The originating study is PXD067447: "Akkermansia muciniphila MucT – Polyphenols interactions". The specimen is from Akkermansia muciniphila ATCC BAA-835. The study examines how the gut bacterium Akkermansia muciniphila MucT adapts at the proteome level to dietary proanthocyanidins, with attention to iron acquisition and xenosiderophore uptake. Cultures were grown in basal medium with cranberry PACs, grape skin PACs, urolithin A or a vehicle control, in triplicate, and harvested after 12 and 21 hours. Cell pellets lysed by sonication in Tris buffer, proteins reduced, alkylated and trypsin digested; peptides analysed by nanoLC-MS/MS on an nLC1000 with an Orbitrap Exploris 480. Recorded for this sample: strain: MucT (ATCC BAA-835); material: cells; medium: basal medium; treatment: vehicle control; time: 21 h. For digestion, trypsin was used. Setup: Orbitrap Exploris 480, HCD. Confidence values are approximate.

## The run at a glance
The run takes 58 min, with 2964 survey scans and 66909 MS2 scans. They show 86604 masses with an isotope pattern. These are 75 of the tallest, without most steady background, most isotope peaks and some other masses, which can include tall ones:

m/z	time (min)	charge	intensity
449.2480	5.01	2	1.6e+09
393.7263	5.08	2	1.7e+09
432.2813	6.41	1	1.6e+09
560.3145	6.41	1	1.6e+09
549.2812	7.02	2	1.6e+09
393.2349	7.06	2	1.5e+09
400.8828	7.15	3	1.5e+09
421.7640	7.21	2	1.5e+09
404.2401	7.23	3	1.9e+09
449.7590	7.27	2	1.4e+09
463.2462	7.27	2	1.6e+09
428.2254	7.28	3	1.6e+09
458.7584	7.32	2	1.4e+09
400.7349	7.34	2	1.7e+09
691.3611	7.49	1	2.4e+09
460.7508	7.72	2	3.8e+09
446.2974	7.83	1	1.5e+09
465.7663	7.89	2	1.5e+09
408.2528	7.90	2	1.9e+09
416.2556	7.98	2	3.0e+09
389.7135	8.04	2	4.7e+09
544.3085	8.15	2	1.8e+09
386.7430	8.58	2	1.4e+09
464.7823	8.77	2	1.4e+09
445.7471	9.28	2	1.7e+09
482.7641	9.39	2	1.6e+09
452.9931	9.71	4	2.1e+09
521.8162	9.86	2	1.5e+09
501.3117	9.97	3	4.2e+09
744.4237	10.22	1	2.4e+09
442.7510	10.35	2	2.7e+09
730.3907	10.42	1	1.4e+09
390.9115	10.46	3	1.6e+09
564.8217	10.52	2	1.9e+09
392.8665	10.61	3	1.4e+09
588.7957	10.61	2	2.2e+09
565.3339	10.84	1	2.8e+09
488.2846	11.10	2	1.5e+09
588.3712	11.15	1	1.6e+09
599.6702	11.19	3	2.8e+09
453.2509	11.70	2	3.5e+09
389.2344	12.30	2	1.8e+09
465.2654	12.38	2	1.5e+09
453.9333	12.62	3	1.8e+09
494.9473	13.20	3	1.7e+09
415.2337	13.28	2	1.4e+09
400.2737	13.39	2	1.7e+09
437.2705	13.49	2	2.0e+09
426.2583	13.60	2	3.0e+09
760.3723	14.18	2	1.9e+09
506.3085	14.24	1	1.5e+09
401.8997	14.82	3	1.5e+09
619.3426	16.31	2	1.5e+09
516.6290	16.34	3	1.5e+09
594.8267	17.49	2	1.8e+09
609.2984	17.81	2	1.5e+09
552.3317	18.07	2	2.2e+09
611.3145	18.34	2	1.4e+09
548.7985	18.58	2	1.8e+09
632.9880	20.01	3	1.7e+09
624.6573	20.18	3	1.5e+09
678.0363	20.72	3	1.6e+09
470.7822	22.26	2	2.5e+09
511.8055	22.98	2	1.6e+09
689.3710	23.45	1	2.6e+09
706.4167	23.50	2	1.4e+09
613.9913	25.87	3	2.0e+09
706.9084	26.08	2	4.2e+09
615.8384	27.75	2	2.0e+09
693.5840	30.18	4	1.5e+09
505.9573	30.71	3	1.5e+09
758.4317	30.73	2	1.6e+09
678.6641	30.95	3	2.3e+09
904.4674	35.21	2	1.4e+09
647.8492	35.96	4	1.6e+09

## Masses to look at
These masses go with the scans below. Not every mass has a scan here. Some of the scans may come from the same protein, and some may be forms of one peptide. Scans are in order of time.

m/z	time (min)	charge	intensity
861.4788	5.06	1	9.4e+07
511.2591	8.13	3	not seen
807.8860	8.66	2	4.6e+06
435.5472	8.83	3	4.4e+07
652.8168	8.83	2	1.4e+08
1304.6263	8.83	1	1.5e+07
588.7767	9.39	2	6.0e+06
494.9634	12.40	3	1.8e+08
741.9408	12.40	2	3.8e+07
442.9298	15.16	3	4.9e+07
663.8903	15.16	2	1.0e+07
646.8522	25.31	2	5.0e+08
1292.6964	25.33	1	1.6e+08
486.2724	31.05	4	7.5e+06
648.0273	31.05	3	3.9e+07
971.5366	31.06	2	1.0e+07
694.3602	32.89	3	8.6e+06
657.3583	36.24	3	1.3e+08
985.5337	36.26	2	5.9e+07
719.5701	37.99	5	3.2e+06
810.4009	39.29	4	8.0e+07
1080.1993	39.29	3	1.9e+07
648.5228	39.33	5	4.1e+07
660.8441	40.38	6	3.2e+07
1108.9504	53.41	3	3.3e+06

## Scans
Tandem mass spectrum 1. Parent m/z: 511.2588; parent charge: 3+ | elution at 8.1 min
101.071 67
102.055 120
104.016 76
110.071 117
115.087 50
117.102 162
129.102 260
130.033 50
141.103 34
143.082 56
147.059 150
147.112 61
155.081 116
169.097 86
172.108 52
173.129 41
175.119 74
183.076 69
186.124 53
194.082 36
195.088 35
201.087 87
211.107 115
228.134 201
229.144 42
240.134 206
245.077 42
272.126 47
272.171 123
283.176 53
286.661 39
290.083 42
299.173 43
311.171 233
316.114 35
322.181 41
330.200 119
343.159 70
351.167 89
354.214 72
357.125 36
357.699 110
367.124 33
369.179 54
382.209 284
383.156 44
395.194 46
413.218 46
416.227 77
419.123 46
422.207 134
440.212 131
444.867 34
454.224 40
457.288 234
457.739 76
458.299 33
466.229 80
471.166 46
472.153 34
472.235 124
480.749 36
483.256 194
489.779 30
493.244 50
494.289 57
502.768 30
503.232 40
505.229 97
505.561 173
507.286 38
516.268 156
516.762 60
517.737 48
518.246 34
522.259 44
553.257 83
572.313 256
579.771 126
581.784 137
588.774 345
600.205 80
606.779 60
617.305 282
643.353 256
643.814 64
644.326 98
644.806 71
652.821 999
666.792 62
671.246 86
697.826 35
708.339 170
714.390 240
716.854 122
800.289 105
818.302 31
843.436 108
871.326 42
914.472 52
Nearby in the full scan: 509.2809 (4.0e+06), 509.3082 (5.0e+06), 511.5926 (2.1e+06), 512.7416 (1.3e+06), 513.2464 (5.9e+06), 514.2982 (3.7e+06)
Candidates:
* VQAAMAEGDERARK - firm
Protein: ROK family protein (Amuc_0590, B2UPF0)
Assignments: 147.112 (y1), 330.200 (y5^2+), 416.227 (y7^2+), 480.749 (y8^2+), 516.268 (y9^2+), 581.784 (y10^2+), 617.305 (y11^2+), 652.821 (y12^2+), 716.854 (y13^2+), 228.134 (b2), 299.173 (b3), 579.771 (b11^2+), 129.102 (y1-H2O), 472.235 (y8-NH3^2+), 643.814 (y12-H2O^2+), 708.339 (y13-NH3^2+), 211.107 (b2-NH3), 606.779 (b12-NH3^2+), 101.071 (imm(Q)), 102.055 (imm(E))

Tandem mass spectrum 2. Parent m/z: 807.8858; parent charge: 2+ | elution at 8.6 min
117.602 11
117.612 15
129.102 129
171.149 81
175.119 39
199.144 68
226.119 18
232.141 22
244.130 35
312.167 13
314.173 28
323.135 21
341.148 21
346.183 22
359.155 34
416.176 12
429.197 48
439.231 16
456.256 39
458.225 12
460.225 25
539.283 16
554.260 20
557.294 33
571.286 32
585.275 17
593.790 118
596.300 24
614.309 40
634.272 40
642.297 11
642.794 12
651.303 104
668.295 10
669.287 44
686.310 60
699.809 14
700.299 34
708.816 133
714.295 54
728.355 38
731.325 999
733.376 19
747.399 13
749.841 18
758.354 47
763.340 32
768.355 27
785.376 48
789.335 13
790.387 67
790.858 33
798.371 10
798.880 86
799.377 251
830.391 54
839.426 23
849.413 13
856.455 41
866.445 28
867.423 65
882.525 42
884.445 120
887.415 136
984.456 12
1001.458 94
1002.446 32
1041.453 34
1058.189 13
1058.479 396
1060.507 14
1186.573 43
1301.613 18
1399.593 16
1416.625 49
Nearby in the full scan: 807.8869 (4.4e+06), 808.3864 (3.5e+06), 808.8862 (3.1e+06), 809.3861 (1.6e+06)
Candidates:
* VVDDKGNGVPC(pam)NNGR - good
Protein: PEP-CTERM protein-sorting domain-containing protein (Amuc_1978, B2UNS5)
Assignments: 175.119 (y1), 232.141 (y2), 346.183 (y3), 460.225 (y4), 634.272 (y5), 731.325 (y6), 830.391 (y7), 887.415 (y8), 1001.458 (y9), 1058.479 (y10), 1186.573 (y11), 593.790 (y11^2+), 651.303 (y12^2+), 1416.625 (y13), 708.816 (y13^2+), 758.354 (y14^2+), 199.144 (b2), 314.173 (b3), 429.197 (b4), 557.294 (b5), 614.309 (b6), 728.355 (b7), 785.376 (b8), 884.445 (b9), 714.295 (y6-NH3), 1041.453 (y10-NH3), 585.275 (y11-NH3^2+), 642.297 (y12-H2O^2+), 642.794 (y12-NH3^2+), 1399.593 (y13-NH3), 699.809 (y13-H2O^2+), 700.299 (y13-NH3^2+), 749.841 (y14-NH3^2+), 539.283 (b5-H2O), 596.300 (b6-H2O), 768.355 (b8-NH3), 867.423 (b9-NH3), 171.149 (a2), 856.455 (a9), 798.880 (parent-H2O^2+), 799.377 (parent-NH3^2+), 244.130 (int(DK)), 359.155 (int(DDK)), 416.176 (int(DDKG)), 458.225 (int(VDDK))

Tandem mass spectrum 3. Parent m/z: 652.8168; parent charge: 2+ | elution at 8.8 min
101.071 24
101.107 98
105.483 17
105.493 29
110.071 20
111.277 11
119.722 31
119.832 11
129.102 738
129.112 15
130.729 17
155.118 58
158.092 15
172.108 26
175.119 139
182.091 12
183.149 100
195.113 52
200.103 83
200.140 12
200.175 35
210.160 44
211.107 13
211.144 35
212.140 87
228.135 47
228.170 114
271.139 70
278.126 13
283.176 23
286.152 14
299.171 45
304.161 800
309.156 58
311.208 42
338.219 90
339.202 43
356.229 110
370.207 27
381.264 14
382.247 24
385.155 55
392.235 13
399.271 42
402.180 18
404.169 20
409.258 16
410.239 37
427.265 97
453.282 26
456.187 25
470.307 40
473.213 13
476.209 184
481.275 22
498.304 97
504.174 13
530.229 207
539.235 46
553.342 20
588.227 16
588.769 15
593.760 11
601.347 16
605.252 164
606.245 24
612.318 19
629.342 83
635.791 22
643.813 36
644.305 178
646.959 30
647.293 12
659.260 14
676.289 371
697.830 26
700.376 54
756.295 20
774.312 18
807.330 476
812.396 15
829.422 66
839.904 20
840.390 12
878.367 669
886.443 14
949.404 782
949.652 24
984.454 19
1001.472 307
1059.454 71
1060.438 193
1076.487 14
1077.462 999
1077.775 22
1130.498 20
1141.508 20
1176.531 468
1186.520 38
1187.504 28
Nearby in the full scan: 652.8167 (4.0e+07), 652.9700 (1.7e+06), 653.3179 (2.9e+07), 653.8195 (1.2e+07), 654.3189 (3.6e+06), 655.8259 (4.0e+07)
Candidates:
* KVQAAMAEGDER - firm
Protein: ROK family protein (Amuc_0590, B2UPF0)
Assignments: 175.119 (y1), 304.161 (y2), 476.209 (y4), 605.252 (y5), 676.289 (y6), 807.330 (y7), 404.169 (y7^2+), 878.367 (y8), 949.404 (y9), 1077.462 (y10), 539.235 (y10^2+), 1176.531 (y11), 588.769 (y11^2+), 228.170 (b2), 356.229 (b3), 427.265 (b4), 498.304 (b5), 629.342 (b6), 700.376 (b7), 829.422 (b8), 886.443 (b9), 1001.472 (b10), 158.092 (y1-NH3), 286.152 (y2-H2O), 588.227 (y5-NH3), 659.260 (y6-NH3), 1059.454 (y10-H2O), 1060.438 (y10-NH3), 530.229 (y10-H2O^2+), 210.160 (b2-H2O), 211.144 (b2-NH3), 338.219 (b3-H2O), 339.202 (b3-NH3), 409.258 (b4-H2O), 410.239 (b4-NH3), 481.275 (b5-NH3), 612.318 (b6-NH3), 812.396 (b8-NH3), 101.107 (a1), 200.175 (a2), 399.271 (a4), 470.307 (a5), 601.347 (a6), 643.813 (parent-H2O^2+), 644.305 (parent-NH3^2+), 172.108 (int(QA-CO)), 200.103 (int(QA)), 200.140 (int(VQ-CO)), 228.135 (int(VQ)), 271.139 (int(QAA)), 299.171 (int(VQA)), 370.207 (int(VQAA)), 402.180 (int(QAAM)), 101.071 (imm(Q))

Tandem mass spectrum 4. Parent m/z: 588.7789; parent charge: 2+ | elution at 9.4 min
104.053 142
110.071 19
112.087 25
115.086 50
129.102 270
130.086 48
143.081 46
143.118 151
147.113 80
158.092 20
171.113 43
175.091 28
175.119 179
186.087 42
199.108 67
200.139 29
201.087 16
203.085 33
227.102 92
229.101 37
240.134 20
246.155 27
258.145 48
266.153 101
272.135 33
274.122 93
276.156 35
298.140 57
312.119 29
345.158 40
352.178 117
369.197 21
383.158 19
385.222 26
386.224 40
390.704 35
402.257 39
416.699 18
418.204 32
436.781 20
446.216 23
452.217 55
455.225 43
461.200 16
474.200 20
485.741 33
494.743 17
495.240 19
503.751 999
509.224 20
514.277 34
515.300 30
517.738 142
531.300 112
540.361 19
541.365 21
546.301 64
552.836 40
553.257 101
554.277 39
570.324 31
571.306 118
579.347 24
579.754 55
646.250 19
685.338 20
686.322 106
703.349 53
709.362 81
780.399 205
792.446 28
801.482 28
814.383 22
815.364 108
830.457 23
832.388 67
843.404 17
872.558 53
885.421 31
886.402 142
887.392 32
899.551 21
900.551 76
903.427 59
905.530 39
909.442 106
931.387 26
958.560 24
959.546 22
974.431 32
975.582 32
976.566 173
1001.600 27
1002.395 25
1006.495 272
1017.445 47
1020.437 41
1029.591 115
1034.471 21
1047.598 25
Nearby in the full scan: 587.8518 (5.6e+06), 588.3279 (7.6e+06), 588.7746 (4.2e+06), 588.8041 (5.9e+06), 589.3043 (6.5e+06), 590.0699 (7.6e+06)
Candidates:
* AAMAEGDERAR - firm
Protein: ROK family protein (Amuc_0590, B2UPF0)
Assignments: 175.119 (y1), 246.155 (y2), 402.257 (y3), 531.300 (y4), 703.349 (y6), 352.178 (y6^2+), 832.388 (y7), 416.699 (y7^2+), 903.427 (y8), 452.217 (y8^2+), 1034.471 (y9), 517.738 (y9^2+), 553.257 (y10^2+), 143.081 (b2), 274.122 (b3), 345.158 (b4), 474.200 (b5), 646.250 (b7), 931.387 (b9), 158.092 (y1-NH3), 514.277 (y4-NH3), 685.338 (y6-H2O), 686.322 (y6-NH3), 814.383 (y7-H2O), 815.364 (y7-NH3), 885.421 (y8-H2O), 886.402 (y8-NH3), 1017.445 (y9-NH3), 509.224 (y9-NH3^2+), 115.086 (a2), 104.053 (imm(M)), 112.087 (imm(R-NH3))

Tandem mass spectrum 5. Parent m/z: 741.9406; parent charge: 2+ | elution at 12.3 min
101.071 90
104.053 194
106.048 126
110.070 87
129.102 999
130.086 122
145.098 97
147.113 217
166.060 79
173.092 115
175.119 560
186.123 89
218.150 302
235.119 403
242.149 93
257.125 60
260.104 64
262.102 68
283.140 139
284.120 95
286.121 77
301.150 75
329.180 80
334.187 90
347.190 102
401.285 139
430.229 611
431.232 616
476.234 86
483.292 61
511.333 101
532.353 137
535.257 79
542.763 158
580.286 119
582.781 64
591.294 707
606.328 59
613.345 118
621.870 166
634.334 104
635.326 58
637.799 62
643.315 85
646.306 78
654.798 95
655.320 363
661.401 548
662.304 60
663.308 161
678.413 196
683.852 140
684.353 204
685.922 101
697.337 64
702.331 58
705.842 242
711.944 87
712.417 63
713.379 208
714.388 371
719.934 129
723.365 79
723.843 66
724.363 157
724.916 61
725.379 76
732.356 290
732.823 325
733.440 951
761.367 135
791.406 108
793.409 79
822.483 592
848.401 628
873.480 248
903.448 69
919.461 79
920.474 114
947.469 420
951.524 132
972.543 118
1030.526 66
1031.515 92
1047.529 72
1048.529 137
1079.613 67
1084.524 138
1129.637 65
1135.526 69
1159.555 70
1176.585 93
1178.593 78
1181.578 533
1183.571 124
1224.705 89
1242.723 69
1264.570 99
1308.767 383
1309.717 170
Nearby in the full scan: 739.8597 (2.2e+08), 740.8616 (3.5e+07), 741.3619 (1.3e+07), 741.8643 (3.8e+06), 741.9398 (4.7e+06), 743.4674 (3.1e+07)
Candidates:
* IQLRVPDEKTKR - firm
Protein: ROK family protein (Amuc_0590, B2UPF0)
Assignments: 175.119 (y1), 532.353 (y4), 661.401 (y5), 873.480 (y7), 972.543 (y8), 242.149 (b2), 511.333 (b4), 822.483 (b7), 951.524 (b8), 1079.613 (b9), 1308.767 (b11), 1224.705 (y10-NH3), 733.440 (parent-NH3^2+), 101.071 (imm(Q))

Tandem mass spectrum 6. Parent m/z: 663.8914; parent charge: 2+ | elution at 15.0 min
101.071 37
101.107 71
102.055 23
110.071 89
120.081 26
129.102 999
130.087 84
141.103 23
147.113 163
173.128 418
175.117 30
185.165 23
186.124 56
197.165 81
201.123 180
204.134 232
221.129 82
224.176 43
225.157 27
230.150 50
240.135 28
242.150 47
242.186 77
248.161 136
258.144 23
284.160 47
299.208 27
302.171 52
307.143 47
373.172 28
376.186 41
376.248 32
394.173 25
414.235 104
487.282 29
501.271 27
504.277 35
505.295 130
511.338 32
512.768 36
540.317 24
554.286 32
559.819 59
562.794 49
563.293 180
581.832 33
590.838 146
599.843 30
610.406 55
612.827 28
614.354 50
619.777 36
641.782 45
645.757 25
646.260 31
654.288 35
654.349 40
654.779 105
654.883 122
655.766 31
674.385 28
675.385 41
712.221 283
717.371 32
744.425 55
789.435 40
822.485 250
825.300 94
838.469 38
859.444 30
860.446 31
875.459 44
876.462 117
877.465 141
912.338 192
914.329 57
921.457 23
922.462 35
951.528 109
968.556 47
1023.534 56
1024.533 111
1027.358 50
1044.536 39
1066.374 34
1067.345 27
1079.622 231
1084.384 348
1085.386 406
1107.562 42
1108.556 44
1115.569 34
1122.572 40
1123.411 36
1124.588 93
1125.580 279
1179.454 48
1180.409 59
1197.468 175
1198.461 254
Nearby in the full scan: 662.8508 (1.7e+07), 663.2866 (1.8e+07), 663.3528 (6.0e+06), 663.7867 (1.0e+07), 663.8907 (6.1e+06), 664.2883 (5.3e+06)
Against scan 5, this peptide measures about 156.10 Da lighter. Shared peaks include that scan's b2, b4, b7, b8 and b9. Moved by the same mass: scan 5's y5 to 505.295 (y4 here), y7 to 717.371 (y6 here).
Candidates:
* IQLRVPDEKTK - firm
Protein: ROK family protein (Amuc_0590, B2UPF0)
Assignments: 147.113 (y1), 248.161 (y2), 505.295 (y4), 717.371 (y6), 242.150 (b2), 511.338 (b4), 610.406 (b5), 822.485 (b7), 951.528 (b8), 1079.622 (b9), 540.317 (b9^2+), 590.838 (b10^2+), 129.102 (y1-H2O), 130.087 (y1-NH3), 230.150 (y2-H2O), 487.282 (y4-H2O), 581.832 (b10-H2O^2+), 654.883 (parent-H2O^2+), 101.071 (imm(Q)), 101.107 (imm(K)), 102.055 (imm(E))
Probable second peptide in the scan: TVTFSNGLKGDGK, 2+, precursor 662.35. Ions: 201.123 (b2), 204.134 (y2), 302.171 (b3), 376.186 (y4), 504.277 (y5), 674.385 (y7), 875.459 (y9)

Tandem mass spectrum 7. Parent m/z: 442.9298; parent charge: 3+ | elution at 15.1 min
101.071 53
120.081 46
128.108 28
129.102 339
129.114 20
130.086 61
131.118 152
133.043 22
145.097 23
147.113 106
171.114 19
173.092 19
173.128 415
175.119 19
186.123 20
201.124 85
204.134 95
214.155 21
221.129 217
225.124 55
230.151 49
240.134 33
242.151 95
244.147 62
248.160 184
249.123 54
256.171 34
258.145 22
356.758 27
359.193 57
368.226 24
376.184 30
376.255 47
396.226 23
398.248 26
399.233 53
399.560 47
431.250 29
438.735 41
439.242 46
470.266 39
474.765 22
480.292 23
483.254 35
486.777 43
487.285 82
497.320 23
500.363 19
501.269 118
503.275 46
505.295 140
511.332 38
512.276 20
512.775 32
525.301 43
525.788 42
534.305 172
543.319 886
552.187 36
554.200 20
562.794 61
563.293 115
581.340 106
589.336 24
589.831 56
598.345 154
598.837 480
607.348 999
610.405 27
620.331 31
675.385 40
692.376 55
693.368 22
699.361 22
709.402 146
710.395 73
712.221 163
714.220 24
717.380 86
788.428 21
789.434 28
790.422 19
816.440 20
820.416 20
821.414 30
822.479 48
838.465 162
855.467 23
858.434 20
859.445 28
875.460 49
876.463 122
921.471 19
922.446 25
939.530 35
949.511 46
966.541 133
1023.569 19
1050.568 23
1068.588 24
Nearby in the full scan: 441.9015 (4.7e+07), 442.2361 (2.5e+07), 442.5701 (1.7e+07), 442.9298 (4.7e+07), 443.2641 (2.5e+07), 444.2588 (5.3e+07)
The same neutral mass as scan 6, in a different charge state and at about the same time. Recurring here: that scan's b2, b4, b5, b7, y1, y2, y4 and y6.
Candidates:
* IQLRVPDEKTK - firm
Protein: ROK family protein (Amuc_0590, B2UPF0)
Assignments: 147.113 (y1), 248.160 (y2), 376.255 (y3), 505.295 (y4), 620.331 (y5), 717.380 (y6), 359.193 (y6^2+), 816.440 (y7), 486.777 (y8^2+), 543.319 (y9^2+), 607.348 (y10^2+), 242.151 (b2), 511.332 (b4), 256.171 (b4^2+), 610.405 (b5), 822.479 (b7), 129.102 (y1-H2O), 130.086 (y1-NH3), 230.151 (y2-H2O), 487.285 (y4-H2O), 244.147 (y4-H2O^2+), 699.361 (y6-H2O), 1068.588 (y9-NH3), 534.305 (y9-H2O^2+), 598.345 (y10-H2O^2+), 598.837 (y10-NH3^2+), 225.124 (b2-NH3), 214.155 (a2), 240.134 (int(EK-H2O)), 258.145 (int(EK)), 398.248 (int(QLR)), 497.320 (int(QLRV)), 101.071 (imm(Q)), 129.114 (imm(R))
Probable second peptide in the scan: TVTFSNGLKGDGK, 3+, precursor 441.90. Ions: 201.124 (b2), 204.134 (y2), 376.184 (y4), 788.428 (y8), 820.416 (b8), 875.460 (y9)

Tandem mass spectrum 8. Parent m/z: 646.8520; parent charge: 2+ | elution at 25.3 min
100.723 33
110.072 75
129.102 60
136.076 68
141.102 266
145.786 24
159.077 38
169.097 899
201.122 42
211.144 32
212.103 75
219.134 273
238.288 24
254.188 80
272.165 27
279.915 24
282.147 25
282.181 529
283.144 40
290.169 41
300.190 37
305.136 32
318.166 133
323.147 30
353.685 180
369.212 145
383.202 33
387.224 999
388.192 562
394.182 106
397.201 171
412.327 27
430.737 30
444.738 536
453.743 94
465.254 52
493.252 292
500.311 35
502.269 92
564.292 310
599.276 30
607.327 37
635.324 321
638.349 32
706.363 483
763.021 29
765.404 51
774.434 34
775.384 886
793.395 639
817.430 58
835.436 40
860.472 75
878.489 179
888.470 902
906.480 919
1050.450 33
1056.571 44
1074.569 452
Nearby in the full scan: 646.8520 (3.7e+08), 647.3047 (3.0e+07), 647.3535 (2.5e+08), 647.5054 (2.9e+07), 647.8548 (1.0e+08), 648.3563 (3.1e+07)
Candidates:
* HGQAVAAASLPALS - firm
Protein: ROK family protein (Amuc_0590, B2UPF0)
Assignments: 219.134 (y2), 290.169 (y3), 387.224 (y4), 500.311 (y5), 323.147 (b3), 394.182 (b4), 493.252 (b5), 564.292 (b6), 635.324 (b7), 318.166 (b7^2+), 706.363 (b8), 353.685 (b8^2+), 793.395 (b9), 397.201 (b9^2+), 906.480 (b10), 453.743 (b10^2+), 502.269 (b11^2+), 1074.569 (b12), 201.122 (y2-H2O), 369.212 (y4-H2O), 305.136 (b3-H2O), 775.384 (b9-H2O), 388.192 (b9-H2O^2+), 888.470 (b10-H2O), 444.738 (b10-H2O^2+), 465.254 (a5), 607.327 (a7), 765.404 (a9), 878.489 (a10), 141.102 (int(PA-CO)), 159.077 (int(AS)), 169.097 (int(PA)), 211.144 (int(LP)), 282.181 (int(LPA)), 110.072 (imm(H))

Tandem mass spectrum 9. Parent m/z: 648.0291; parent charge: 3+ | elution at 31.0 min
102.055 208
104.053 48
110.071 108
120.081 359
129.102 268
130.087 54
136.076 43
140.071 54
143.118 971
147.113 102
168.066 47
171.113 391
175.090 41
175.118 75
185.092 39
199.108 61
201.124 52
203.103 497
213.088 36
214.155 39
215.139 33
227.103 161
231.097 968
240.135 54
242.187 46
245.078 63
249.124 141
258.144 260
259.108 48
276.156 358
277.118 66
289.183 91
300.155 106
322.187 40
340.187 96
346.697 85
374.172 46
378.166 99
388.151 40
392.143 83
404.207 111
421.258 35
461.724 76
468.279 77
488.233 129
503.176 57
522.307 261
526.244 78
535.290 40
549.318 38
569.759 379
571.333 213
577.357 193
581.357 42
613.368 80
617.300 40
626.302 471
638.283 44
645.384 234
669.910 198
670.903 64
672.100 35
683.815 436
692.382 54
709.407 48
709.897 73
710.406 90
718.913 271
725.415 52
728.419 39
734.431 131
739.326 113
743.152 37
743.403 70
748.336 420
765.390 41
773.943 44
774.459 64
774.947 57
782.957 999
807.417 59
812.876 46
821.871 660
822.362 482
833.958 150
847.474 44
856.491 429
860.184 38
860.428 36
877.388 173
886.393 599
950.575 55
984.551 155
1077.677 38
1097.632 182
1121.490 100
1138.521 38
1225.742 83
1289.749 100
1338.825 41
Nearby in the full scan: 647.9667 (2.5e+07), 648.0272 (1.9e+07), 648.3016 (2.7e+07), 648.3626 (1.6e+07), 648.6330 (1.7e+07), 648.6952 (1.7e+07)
Candidates:
* TEFPELKIQLRVPDEK - firm
Protein: ROK family protein (Amuc_0590, B2UPF0)
Assignments: 147.113 (y1), 276.156 (y2), 488.233 (y4), 743.403 (y6), 856.491 (y7), 984.551 (y8), 1097.632 (y9), 549.318 (y9^2+), 1225.742 (y10), 613.368 (y10^2+), 1338.825 (y11), 669.910 (y11^2+), 734.431 (y12^2+), 782.957 (y13^2+), 522.307 (y13^3+), 571.333 (y14^3+), 231.097 (b2), 378.166 (b3), 833.958 (b14^2+), 129.102 (y1-H2O), 130.087 (y1-NH3), 258.144 (y2-H2O), 725.415 (y12-H2O^2+), 773.943 (y13-H2O^2+), 847.474 (y14-H2O^2+), 213.088 (b2-H2O), 535.290 (b9-NH3^2+), 718.913 (b12-H2O^2+), 203.103 (a2), 340.187 (int(PEL)), 374.172 (int(EFP)), 468.279 (int(PELK)), 102.055 (imm(E)), 120.081 (imm(F))
Probable second peptide in the scan: GIEFEDISEDDDVRFR, 3+, precursor 647.97. Ions: 171.113 (b2), 175.118 (y1), 300.155 (b3), 322.187 (y2), 577.357 (y4), 692.382 (y5), 807.417 (y6), 1138.521 (y9)

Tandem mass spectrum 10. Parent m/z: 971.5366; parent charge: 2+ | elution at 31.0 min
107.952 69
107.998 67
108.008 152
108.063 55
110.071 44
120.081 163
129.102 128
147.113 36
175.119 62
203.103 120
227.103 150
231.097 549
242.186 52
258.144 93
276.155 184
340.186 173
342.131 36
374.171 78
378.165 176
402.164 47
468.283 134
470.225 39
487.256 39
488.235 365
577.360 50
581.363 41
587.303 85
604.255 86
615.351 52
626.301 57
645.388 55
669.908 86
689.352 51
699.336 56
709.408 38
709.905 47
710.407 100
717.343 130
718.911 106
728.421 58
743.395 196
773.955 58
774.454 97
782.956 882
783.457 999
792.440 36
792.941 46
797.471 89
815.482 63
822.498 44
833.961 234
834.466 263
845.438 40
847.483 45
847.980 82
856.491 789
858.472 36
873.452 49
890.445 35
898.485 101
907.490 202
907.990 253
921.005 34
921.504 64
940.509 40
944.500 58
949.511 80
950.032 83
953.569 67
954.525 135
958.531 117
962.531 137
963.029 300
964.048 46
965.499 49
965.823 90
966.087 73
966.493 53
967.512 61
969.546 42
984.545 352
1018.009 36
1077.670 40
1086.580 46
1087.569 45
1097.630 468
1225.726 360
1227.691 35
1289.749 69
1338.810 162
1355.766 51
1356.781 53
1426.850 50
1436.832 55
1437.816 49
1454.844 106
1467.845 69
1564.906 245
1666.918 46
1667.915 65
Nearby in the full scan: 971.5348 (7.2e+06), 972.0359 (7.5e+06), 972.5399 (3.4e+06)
The same neutral mass as scan 9, at another charge and at about the same time. Shared peaks include scan 9's y4, y7, y8, y9, y10, y11, y11^2+ and y13^2+.
Candidates:
* TEFPELKIQLRVPDEK - firm
Protein: ROK family protein (Amuc_0590, B2UPF0)
Assignments: 147.113 (y1), 276.155 (y2), 488.235 (y4), 587.303 (y5), 856.491 (y7), 984.545 (y8), 1097.630 (y9), 1225.726 (y10), 1338.810 (y11), 669.908 (y11^2+), 1467.845 (y12), 1564.906 (y13), 782.956 (y13^2+), 921.005 (y15^2+), 231.097 (b2), 378.165 (b3), 604.255 (b5), 717.343 (b6), 845.438 (b7), 958.531 (b8), 1086.580 (b9), 1355.766 (b11), 1454.844 (b12), 1666.918 (b14), 833.961 (b14^2+), 898.485 (b15^2+), 129.102 (y1-H2O), 258.144 (y2-H2O), 470.225 (y4-H2O), 967.512 (y8-NH3), 773.955 (y13-H2O^2+), 847.483 (y14-H2O^2+), 847.980 (y14-NH3^2+), 699.336 (b6-H2O), 940.509 (b8-H2O), 1436.832 (b12-H2O), 1437.816 (b12-NH3), 718.911 (b12-H2O^2+), 203.103 (a2), 689.352 (a6), 962.531 (parent-H2O^2+), 963.029 (parent-NH3^2+), 227.103 (int(PE)), 242.186 (int(LK)), 340.186 (int(PEL)), 342.131 (int(PDE)), 374.171 (int(EFP)), 468.283 (int(PELK)), 487.256 (int(FPEL)), 581.363 (int(PELKI)), 120.081 (imm(F)), 774.454 (y13-H2O^2+ isotope), 783.457 (y13^2+ isotope), 834.466 (b14^2+ isotope), 921.504 (y15^2+ isotope), 1356.781 (b11 isotope), 1667.915 (b14 isotope)

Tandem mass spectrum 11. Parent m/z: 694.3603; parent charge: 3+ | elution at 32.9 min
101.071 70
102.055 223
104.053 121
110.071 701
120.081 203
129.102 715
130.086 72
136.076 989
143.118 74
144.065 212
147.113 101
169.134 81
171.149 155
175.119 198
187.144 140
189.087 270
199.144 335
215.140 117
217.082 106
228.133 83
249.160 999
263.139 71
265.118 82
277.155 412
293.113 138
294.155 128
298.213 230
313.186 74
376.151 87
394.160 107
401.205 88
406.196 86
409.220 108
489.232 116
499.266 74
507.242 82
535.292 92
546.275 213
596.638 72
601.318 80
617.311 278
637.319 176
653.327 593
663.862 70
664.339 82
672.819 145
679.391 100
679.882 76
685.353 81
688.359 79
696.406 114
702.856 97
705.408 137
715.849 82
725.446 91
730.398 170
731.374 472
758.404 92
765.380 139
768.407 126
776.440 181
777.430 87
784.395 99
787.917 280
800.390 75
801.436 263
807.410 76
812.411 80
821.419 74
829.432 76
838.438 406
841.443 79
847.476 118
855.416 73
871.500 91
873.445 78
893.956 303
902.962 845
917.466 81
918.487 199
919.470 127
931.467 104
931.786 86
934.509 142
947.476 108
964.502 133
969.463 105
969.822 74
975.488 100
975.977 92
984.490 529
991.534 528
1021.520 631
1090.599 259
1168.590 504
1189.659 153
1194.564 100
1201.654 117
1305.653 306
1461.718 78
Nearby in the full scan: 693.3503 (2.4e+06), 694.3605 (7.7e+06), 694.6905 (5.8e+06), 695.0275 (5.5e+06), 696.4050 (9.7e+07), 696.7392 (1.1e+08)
Candidates:
* IYETIGVHFGYAIAHYAR - firm
Protein: ROK family protein (Amuc_0590, B2UPF0)
Assignments: 175.119 (y1), 409.220 (y3), 546.275 (y4), 617.311 (y5), 730.398 (y6), 801.436 (y7), 964.502 (y8), 1021.520 (y9), 1168.590 (y10), 1305.653 (y11), 653.327 (y11^2+), 702.856 (y12^2+), 1461.718 (y13), 731.374 (y13^2+), 787.917 (y14^2+), 838.438 (y15^2+), 902.962 (y16^2+), 984.490 (y17^2+), 277.155 (b2), 406.196 (b3), 507.242 (b4), 768.407 (b14^2+), 947.476 (y8-NH3), 829.432 (y15-H2O^2+), 893.956 (y16-H2O^2+), 975.488 (y17-H2O^2+), 975.977 (y17-NH3^2+), 489.232 (b4-H2O), 758.404 (b7-H2O), 249.160 (a2), 688.359 (parent-H2O^3+), 187.144 (int(TI-CO)), 215.140 (int(TI)), 265.118 (int(YE-CO)), 293.113 (int(YE)), 294.155 (int(GVH)), 376.151 (int(YET-H2O)), 394.160 (int(YET)), 401.205 (int(ETIG)), 102.055 (imm(E)), 110.071 (imm(H)), 120.081 (imm(F)), 136.076 (imm(Y))

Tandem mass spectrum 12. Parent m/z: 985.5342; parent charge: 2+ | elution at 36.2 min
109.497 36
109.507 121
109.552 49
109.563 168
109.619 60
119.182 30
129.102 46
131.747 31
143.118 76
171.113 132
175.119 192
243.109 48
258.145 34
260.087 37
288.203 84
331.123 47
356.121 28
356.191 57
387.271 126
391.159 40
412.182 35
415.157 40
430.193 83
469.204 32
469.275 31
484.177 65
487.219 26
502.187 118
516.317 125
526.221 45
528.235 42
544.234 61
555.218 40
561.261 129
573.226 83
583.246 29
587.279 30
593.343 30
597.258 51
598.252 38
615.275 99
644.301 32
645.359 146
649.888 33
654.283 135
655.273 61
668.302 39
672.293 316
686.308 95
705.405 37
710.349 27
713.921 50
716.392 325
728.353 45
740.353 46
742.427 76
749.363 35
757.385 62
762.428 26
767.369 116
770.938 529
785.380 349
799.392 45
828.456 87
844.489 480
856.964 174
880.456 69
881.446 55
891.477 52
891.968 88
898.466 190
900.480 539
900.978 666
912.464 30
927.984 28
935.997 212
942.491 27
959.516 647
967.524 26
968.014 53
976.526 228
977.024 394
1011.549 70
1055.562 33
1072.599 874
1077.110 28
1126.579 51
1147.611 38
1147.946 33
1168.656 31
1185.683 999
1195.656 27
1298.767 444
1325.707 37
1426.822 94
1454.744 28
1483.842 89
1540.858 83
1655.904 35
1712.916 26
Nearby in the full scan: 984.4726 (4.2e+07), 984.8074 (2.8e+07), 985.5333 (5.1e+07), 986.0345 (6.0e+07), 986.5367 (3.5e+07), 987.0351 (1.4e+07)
Candidates:
* VASGDGGQIIIDKAEEVLR - firm
Protein: ROK family protein (Amuc_0590, B2UPF0)
Assignments: 175.119 (y1), 288.203 (y2), 387.271 (y3), 516.317 (y4), 645.359 (y5), 716.392 (y6), 844.489 (y7), 959.516 (y8), 1072.599 (y9), 1185.683 (y10), 593.343 (y10^2+), 1298.767 (y11), 649.888 (y11^2+), 1426.822 (y12), 713.921 (y12^2+), 1483.842 (y13), 742.427 (y13^2+), 1540.858 (y14), 770.938 (y14^2+), 1655.904 (y15), 828.456 (y15^2+), 1712.916 (y16), 856.964 (y16^2+), 900.480 (y17^2+), 935.997 (y18^2+), 171.113 (b2), 258.145 (b3), 430.193 (b5), 487.219 (b6), 544.234 (b7), 672.293 (b8), 785.380 (b9), 898.466 (b10), 1011.549 (b11), 1126.579 (b12), 1325.707 (b14), 1454.744 (b15), 942.491 (y8-NH3), 1055.562 (y9-NH3), 1168.656 (y10-NH3), 705.405 (y12-NH3^2+), 762.428 (y14-NH3^2+), 891.477 (y17-H2O^2+), 891.968 (y17-NH3^2+), 412.182 (b5-H2O), 469.204 (b6-H2O), 526.221 (b7-H2O), 654.283 (b8-H2O), 655.273 (b8-NH3), 767.369 (b9-H2O), 880.456 (b10-H2O), 881.446 (b10-NH3), 143.118 (a2), 644.301 (a8), 757.385 (a9), 976.526 (parent-H2O^2+), 977.024 (parent-NH3^2+), 243.109 (int(GGQ)), 260.087 (int(SGD)), 331.123 (int(ASGD)), 356.191 (int(GGQI)), 900.978 (y17^2+ isotope)

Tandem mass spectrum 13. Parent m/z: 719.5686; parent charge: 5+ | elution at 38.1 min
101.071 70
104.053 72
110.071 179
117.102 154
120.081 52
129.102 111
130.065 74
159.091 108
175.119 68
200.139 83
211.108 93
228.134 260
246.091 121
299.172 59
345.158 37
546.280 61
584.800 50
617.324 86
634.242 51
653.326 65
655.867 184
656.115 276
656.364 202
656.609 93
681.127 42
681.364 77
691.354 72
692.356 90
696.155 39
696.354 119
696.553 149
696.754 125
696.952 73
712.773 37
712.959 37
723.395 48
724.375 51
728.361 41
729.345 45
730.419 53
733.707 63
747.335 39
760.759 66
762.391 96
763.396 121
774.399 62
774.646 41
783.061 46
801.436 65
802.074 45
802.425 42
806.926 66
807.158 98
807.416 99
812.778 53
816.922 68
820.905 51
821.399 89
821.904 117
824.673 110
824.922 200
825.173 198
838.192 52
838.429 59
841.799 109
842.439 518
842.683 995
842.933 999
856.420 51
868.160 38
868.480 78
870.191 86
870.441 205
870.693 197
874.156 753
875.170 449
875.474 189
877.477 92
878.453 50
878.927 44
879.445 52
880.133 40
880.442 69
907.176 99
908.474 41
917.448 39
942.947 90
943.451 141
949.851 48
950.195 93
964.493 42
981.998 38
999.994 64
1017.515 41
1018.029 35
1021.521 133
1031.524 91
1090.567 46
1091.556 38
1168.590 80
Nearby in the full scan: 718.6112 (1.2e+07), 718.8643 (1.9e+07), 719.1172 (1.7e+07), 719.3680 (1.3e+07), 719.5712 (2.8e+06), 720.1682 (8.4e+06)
Against scan 11, the neutral mass is about 1512.75 Da heavier. Recurring here: that scan's y4, y5, y7, y8, y9, y10, y11^2+ and y15^2+.
Candidates:
* VQAAMAEGDERARKIYETIGVHFGYAIAHYAR - good
Protein: ROK family protein (Amuc_0590, B2UPF0)
Assignments: 175.119 (y1), 546.280 (y4), 617.324 (y5), 801.436 (y7), 964.493 (y8), 1021.521 (y9), 1168.590 (y10), 584.800 (y10^2+), 653.326 (y11^2+), 838.429 (y15^2+), 812.778 (y21^3+), 228.134 (b2), 299.172 (b3), 211.108 (b2-NH3), 200.139 (a2), 101.071 (imm(Q)), 104.053 (imm(M)), 110.071 (imm(H)), 120.081 (imm(F))

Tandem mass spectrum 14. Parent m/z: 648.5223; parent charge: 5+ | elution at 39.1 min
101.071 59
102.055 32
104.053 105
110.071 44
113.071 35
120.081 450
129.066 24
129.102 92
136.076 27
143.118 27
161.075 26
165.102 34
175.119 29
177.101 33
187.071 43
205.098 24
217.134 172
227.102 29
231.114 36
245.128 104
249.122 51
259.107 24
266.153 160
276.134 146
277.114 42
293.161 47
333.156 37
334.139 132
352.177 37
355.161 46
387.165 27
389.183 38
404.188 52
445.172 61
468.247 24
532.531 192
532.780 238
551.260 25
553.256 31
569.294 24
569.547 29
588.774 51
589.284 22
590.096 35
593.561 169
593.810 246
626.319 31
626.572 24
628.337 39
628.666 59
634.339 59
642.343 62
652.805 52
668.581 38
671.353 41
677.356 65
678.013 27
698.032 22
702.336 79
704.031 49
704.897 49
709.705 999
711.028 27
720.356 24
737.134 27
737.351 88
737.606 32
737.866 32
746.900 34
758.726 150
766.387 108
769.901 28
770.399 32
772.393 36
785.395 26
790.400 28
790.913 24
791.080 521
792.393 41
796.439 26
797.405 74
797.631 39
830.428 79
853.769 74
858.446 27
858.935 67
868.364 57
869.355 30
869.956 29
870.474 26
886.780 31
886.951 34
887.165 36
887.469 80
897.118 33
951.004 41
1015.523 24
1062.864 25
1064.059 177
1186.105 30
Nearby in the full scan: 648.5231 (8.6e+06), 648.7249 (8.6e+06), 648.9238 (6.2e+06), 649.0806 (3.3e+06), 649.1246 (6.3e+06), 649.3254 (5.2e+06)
Compared with scan 4, this peptide measures about 2062.03 Da heavier. The peaks in common include that scan's y1, y6^2+ and y10^2+.
Candidates:
* AGFQFEGMPFPEQLKKVQAAMAEGDERAR - firm
Protein: ROK family protein (Amuc_0590, B2UPF0)
Assignments: 175.119 (y1), 266.153 (y4^2+), 352.177 (y6^2+), 553.256 (y10^2+), 588.774 (y11^2+), 652.805 (y12^2+), 702.336 (y13^2+), 766.387 (y14^2+), 830.428 (y15^2+), 951.004 (y17^2+), 634.339 (y17^3+), 1015.523 (y18^2+), 677.356 (y18^3+), 1064.059 (y19^2+), 709.705 (y19^3+), 758.726 (y20^3+), 1186.105 (y21^2+), 791.080 (y21^3+), 853.769 (y23^3+), 129.066 (b2), 276.134 (b3), 404.188 (b4), 551.260 (b5), 868.364 (b8), 387.165 (b4-NH3), 101.071 (a2), 177.101 (int(GF-CO)), 187.071 (int(EG)), 205.098 (int(GF)), 217.134 (int(PF-CO)), 227.102 (int(PE)), 245.128 (int(PF)), 333.156 (int(GFQ)), 334.139 (int(FEG)), 355.161 (int(PEQ)), 468.247 (int(PEQL)), 102.055 (imm(E)), 104.053 (imm(M)), 120.081 (imm(F))

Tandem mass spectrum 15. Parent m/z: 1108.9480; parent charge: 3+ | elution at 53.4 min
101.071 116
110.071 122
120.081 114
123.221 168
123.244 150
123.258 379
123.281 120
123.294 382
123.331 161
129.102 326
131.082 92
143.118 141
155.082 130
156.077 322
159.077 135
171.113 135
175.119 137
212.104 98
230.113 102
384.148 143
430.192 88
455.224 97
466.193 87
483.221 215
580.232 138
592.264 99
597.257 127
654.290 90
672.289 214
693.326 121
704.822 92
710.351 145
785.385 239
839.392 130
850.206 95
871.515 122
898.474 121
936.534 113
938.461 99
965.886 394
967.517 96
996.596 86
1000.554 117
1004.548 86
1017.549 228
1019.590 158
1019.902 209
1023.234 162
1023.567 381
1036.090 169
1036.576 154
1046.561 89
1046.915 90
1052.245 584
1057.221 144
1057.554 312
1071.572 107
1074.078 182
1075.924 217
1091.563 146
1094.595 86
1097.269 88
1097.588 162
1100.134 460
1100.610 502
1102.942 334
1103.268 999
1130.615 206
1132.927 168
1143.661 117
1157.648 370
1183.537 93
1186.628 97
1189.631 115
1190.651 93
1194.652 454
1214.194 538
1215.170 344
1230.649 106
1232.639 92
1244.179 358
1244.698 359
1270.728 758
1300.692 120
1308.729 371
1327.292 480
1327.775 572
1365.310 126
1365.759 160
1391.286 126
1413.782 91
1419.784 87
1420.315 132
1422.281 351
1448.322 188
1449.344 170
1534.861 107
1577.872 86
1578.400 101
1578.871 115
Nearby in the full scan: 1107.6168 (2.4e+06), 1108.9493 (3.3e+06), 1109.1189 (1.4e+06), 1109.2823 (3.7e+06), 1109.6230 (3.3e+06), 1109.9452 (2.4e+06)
Against scan 12, the neutral mass is about 1354.77 Da heavier. Recurring here: that scan's b2, b5, b8, b9, b10 and y1. Shifted by that mass, divided by the ion's charge: scan 12's y10^2+ to 1270.728 (y21^2+ here), y11^2+ to 1327.292 (y22^2+ here), y12^2+ to 1391.286 (y23^2+ here), y13^2+ to 1419.784 (y24^2+ here), y14^2+ to 1448.322 (y25^2+ here).
Candidates:
* VASGDGGQIIIDKAEEVLRTEFPELKIQLR - good
Protein: ROK family protein (Amuc_0590, B2UPF0)
Assignments: 175.119 (y1), 871.515 (y14^2+), 1000.554 (y16^2+), 1036.090 (y17^2+), 1100.134 (y18^2+), 1157.648 (y19^2+), 1214.194 (y20^2+), 1270.728 (y21^2+), 1327.292 (y22^2+), 1391.286 (y23^2+), 1419.784 (y24^2+), 1448.322 (y25^2+), 1023.234 (y27^3+), 1577.872 (y28^2+), 1052.245 (y28^3+), 1075.924 (y29^3+), 171.113 (b2), 430.192 (b5), 672.289 (b8), 785.385 (b9), 898.474 (b10), 1091.563 (b21^2+), 654.290 (b8-H2O), 967.517 (b19-H2O^2+), 143.118 (a2), 1102.942 (parent-H2O^3+), 1103.268 (parent-NH3^3+), 101.071 (imm(Q)), 120.081 (imm(F)), 1023.567 (y27^3+ isotope)

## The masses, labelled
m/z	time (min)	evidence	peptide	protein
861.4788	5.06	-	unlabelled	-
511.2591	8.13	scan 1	VQAAMAEGDERARK	ROK family protein (B2UPF0)
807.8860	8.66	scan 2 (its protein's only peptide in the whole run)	VVDDKGNGVPC(pam)NNGR	PEP-CTERM protein-sorting domain-containing protein (B2UNS5) (rests on one peptide)
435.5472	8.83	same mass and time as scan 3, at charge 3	KVQAAMAEGDER	ROK family protein (B2UPF0)
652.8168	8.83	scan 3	KVQAAMAEGDER	ROK family protein (B2UPF0)
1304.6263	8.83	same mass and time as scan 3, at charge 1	KVQAAMAEGDER	ROK family protein (B2UPF0)
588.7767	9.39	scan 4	AAMAEGDERAR	ROK family protein (B2UPF0)
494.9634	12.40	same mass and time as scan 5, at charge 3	IQLRVPDEKTKR	ROK family protein (B2UPF0)
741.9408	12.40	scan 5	IQLRVPDEKTKR	ROK family protein (B2UPF0)
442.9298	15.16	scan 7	IQLRVPDEKTK	ROK family protein (B2UPF0)
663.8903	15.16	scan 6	IQLRVPDEKTK	ROK family protein (B2UPF0)
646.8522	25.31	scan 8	HGQAVAAASLPALS	ROK family protein (B2UPF0)
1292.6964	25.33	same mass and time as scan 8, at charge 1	HGQAVAAASLPALS	ROK family protein (B2UPF0)
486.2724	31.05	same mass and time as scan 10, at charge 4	TEFPELKIQLRVPDEK	ROK family protein (B2UPF0)
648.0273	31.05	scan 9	TEFPELKIQLRVPDEK	ROK family protein (B2UPF0)
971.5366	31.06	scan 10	TEFPELKIQLRVPDEK	ROK family protein (B2UPF0)
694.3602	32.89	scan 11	IYETIGVHFGYAIAHYAR	ROK family protein (B2UPF0)
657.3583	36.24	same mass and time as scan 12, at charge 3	VASGDGGQIIIDKAEEVLR	ROK family protein (B2UPF0)
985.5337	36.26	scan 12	VASGDGGQIIIDKAEEVLR	ROK family protein (B2UPF0)
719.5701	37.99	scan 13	VQAAMAEGDERARKIYETIGVHFGYAIAHYAR	ROK family protein (B2UPF0)
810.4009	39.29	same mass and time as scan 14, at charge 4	AGFQFEGMPFPEQLKKVQAAMAEGDERAR	ROK family protein (B2UPF0)
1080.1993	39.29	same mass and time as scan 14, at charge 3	AGFQFEGMPFPEQLKKVQAAMAEGDERAR	ROK family protein (B2UPF0)
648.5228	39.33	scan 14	AGFQFEGMPFPEQLKKVQAAMAEGDERAR	ROK family protein (B2UPF0)
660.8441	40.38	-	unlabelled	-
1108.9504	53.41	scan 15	VASGDGGQIIIDKAEEVLRTEFPELKIQLR	ROK family protein (B2UPF0)

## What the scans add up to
- Scans 1, 3, 4, 5, 6, 7, 8, 9, 10, 11, 12, 13, 14 and 15: 12 peptides of ROK family protein (Amuc_0590, B2UPF0). These scans cover residues 349-396 and 409-460 of its 460 residues.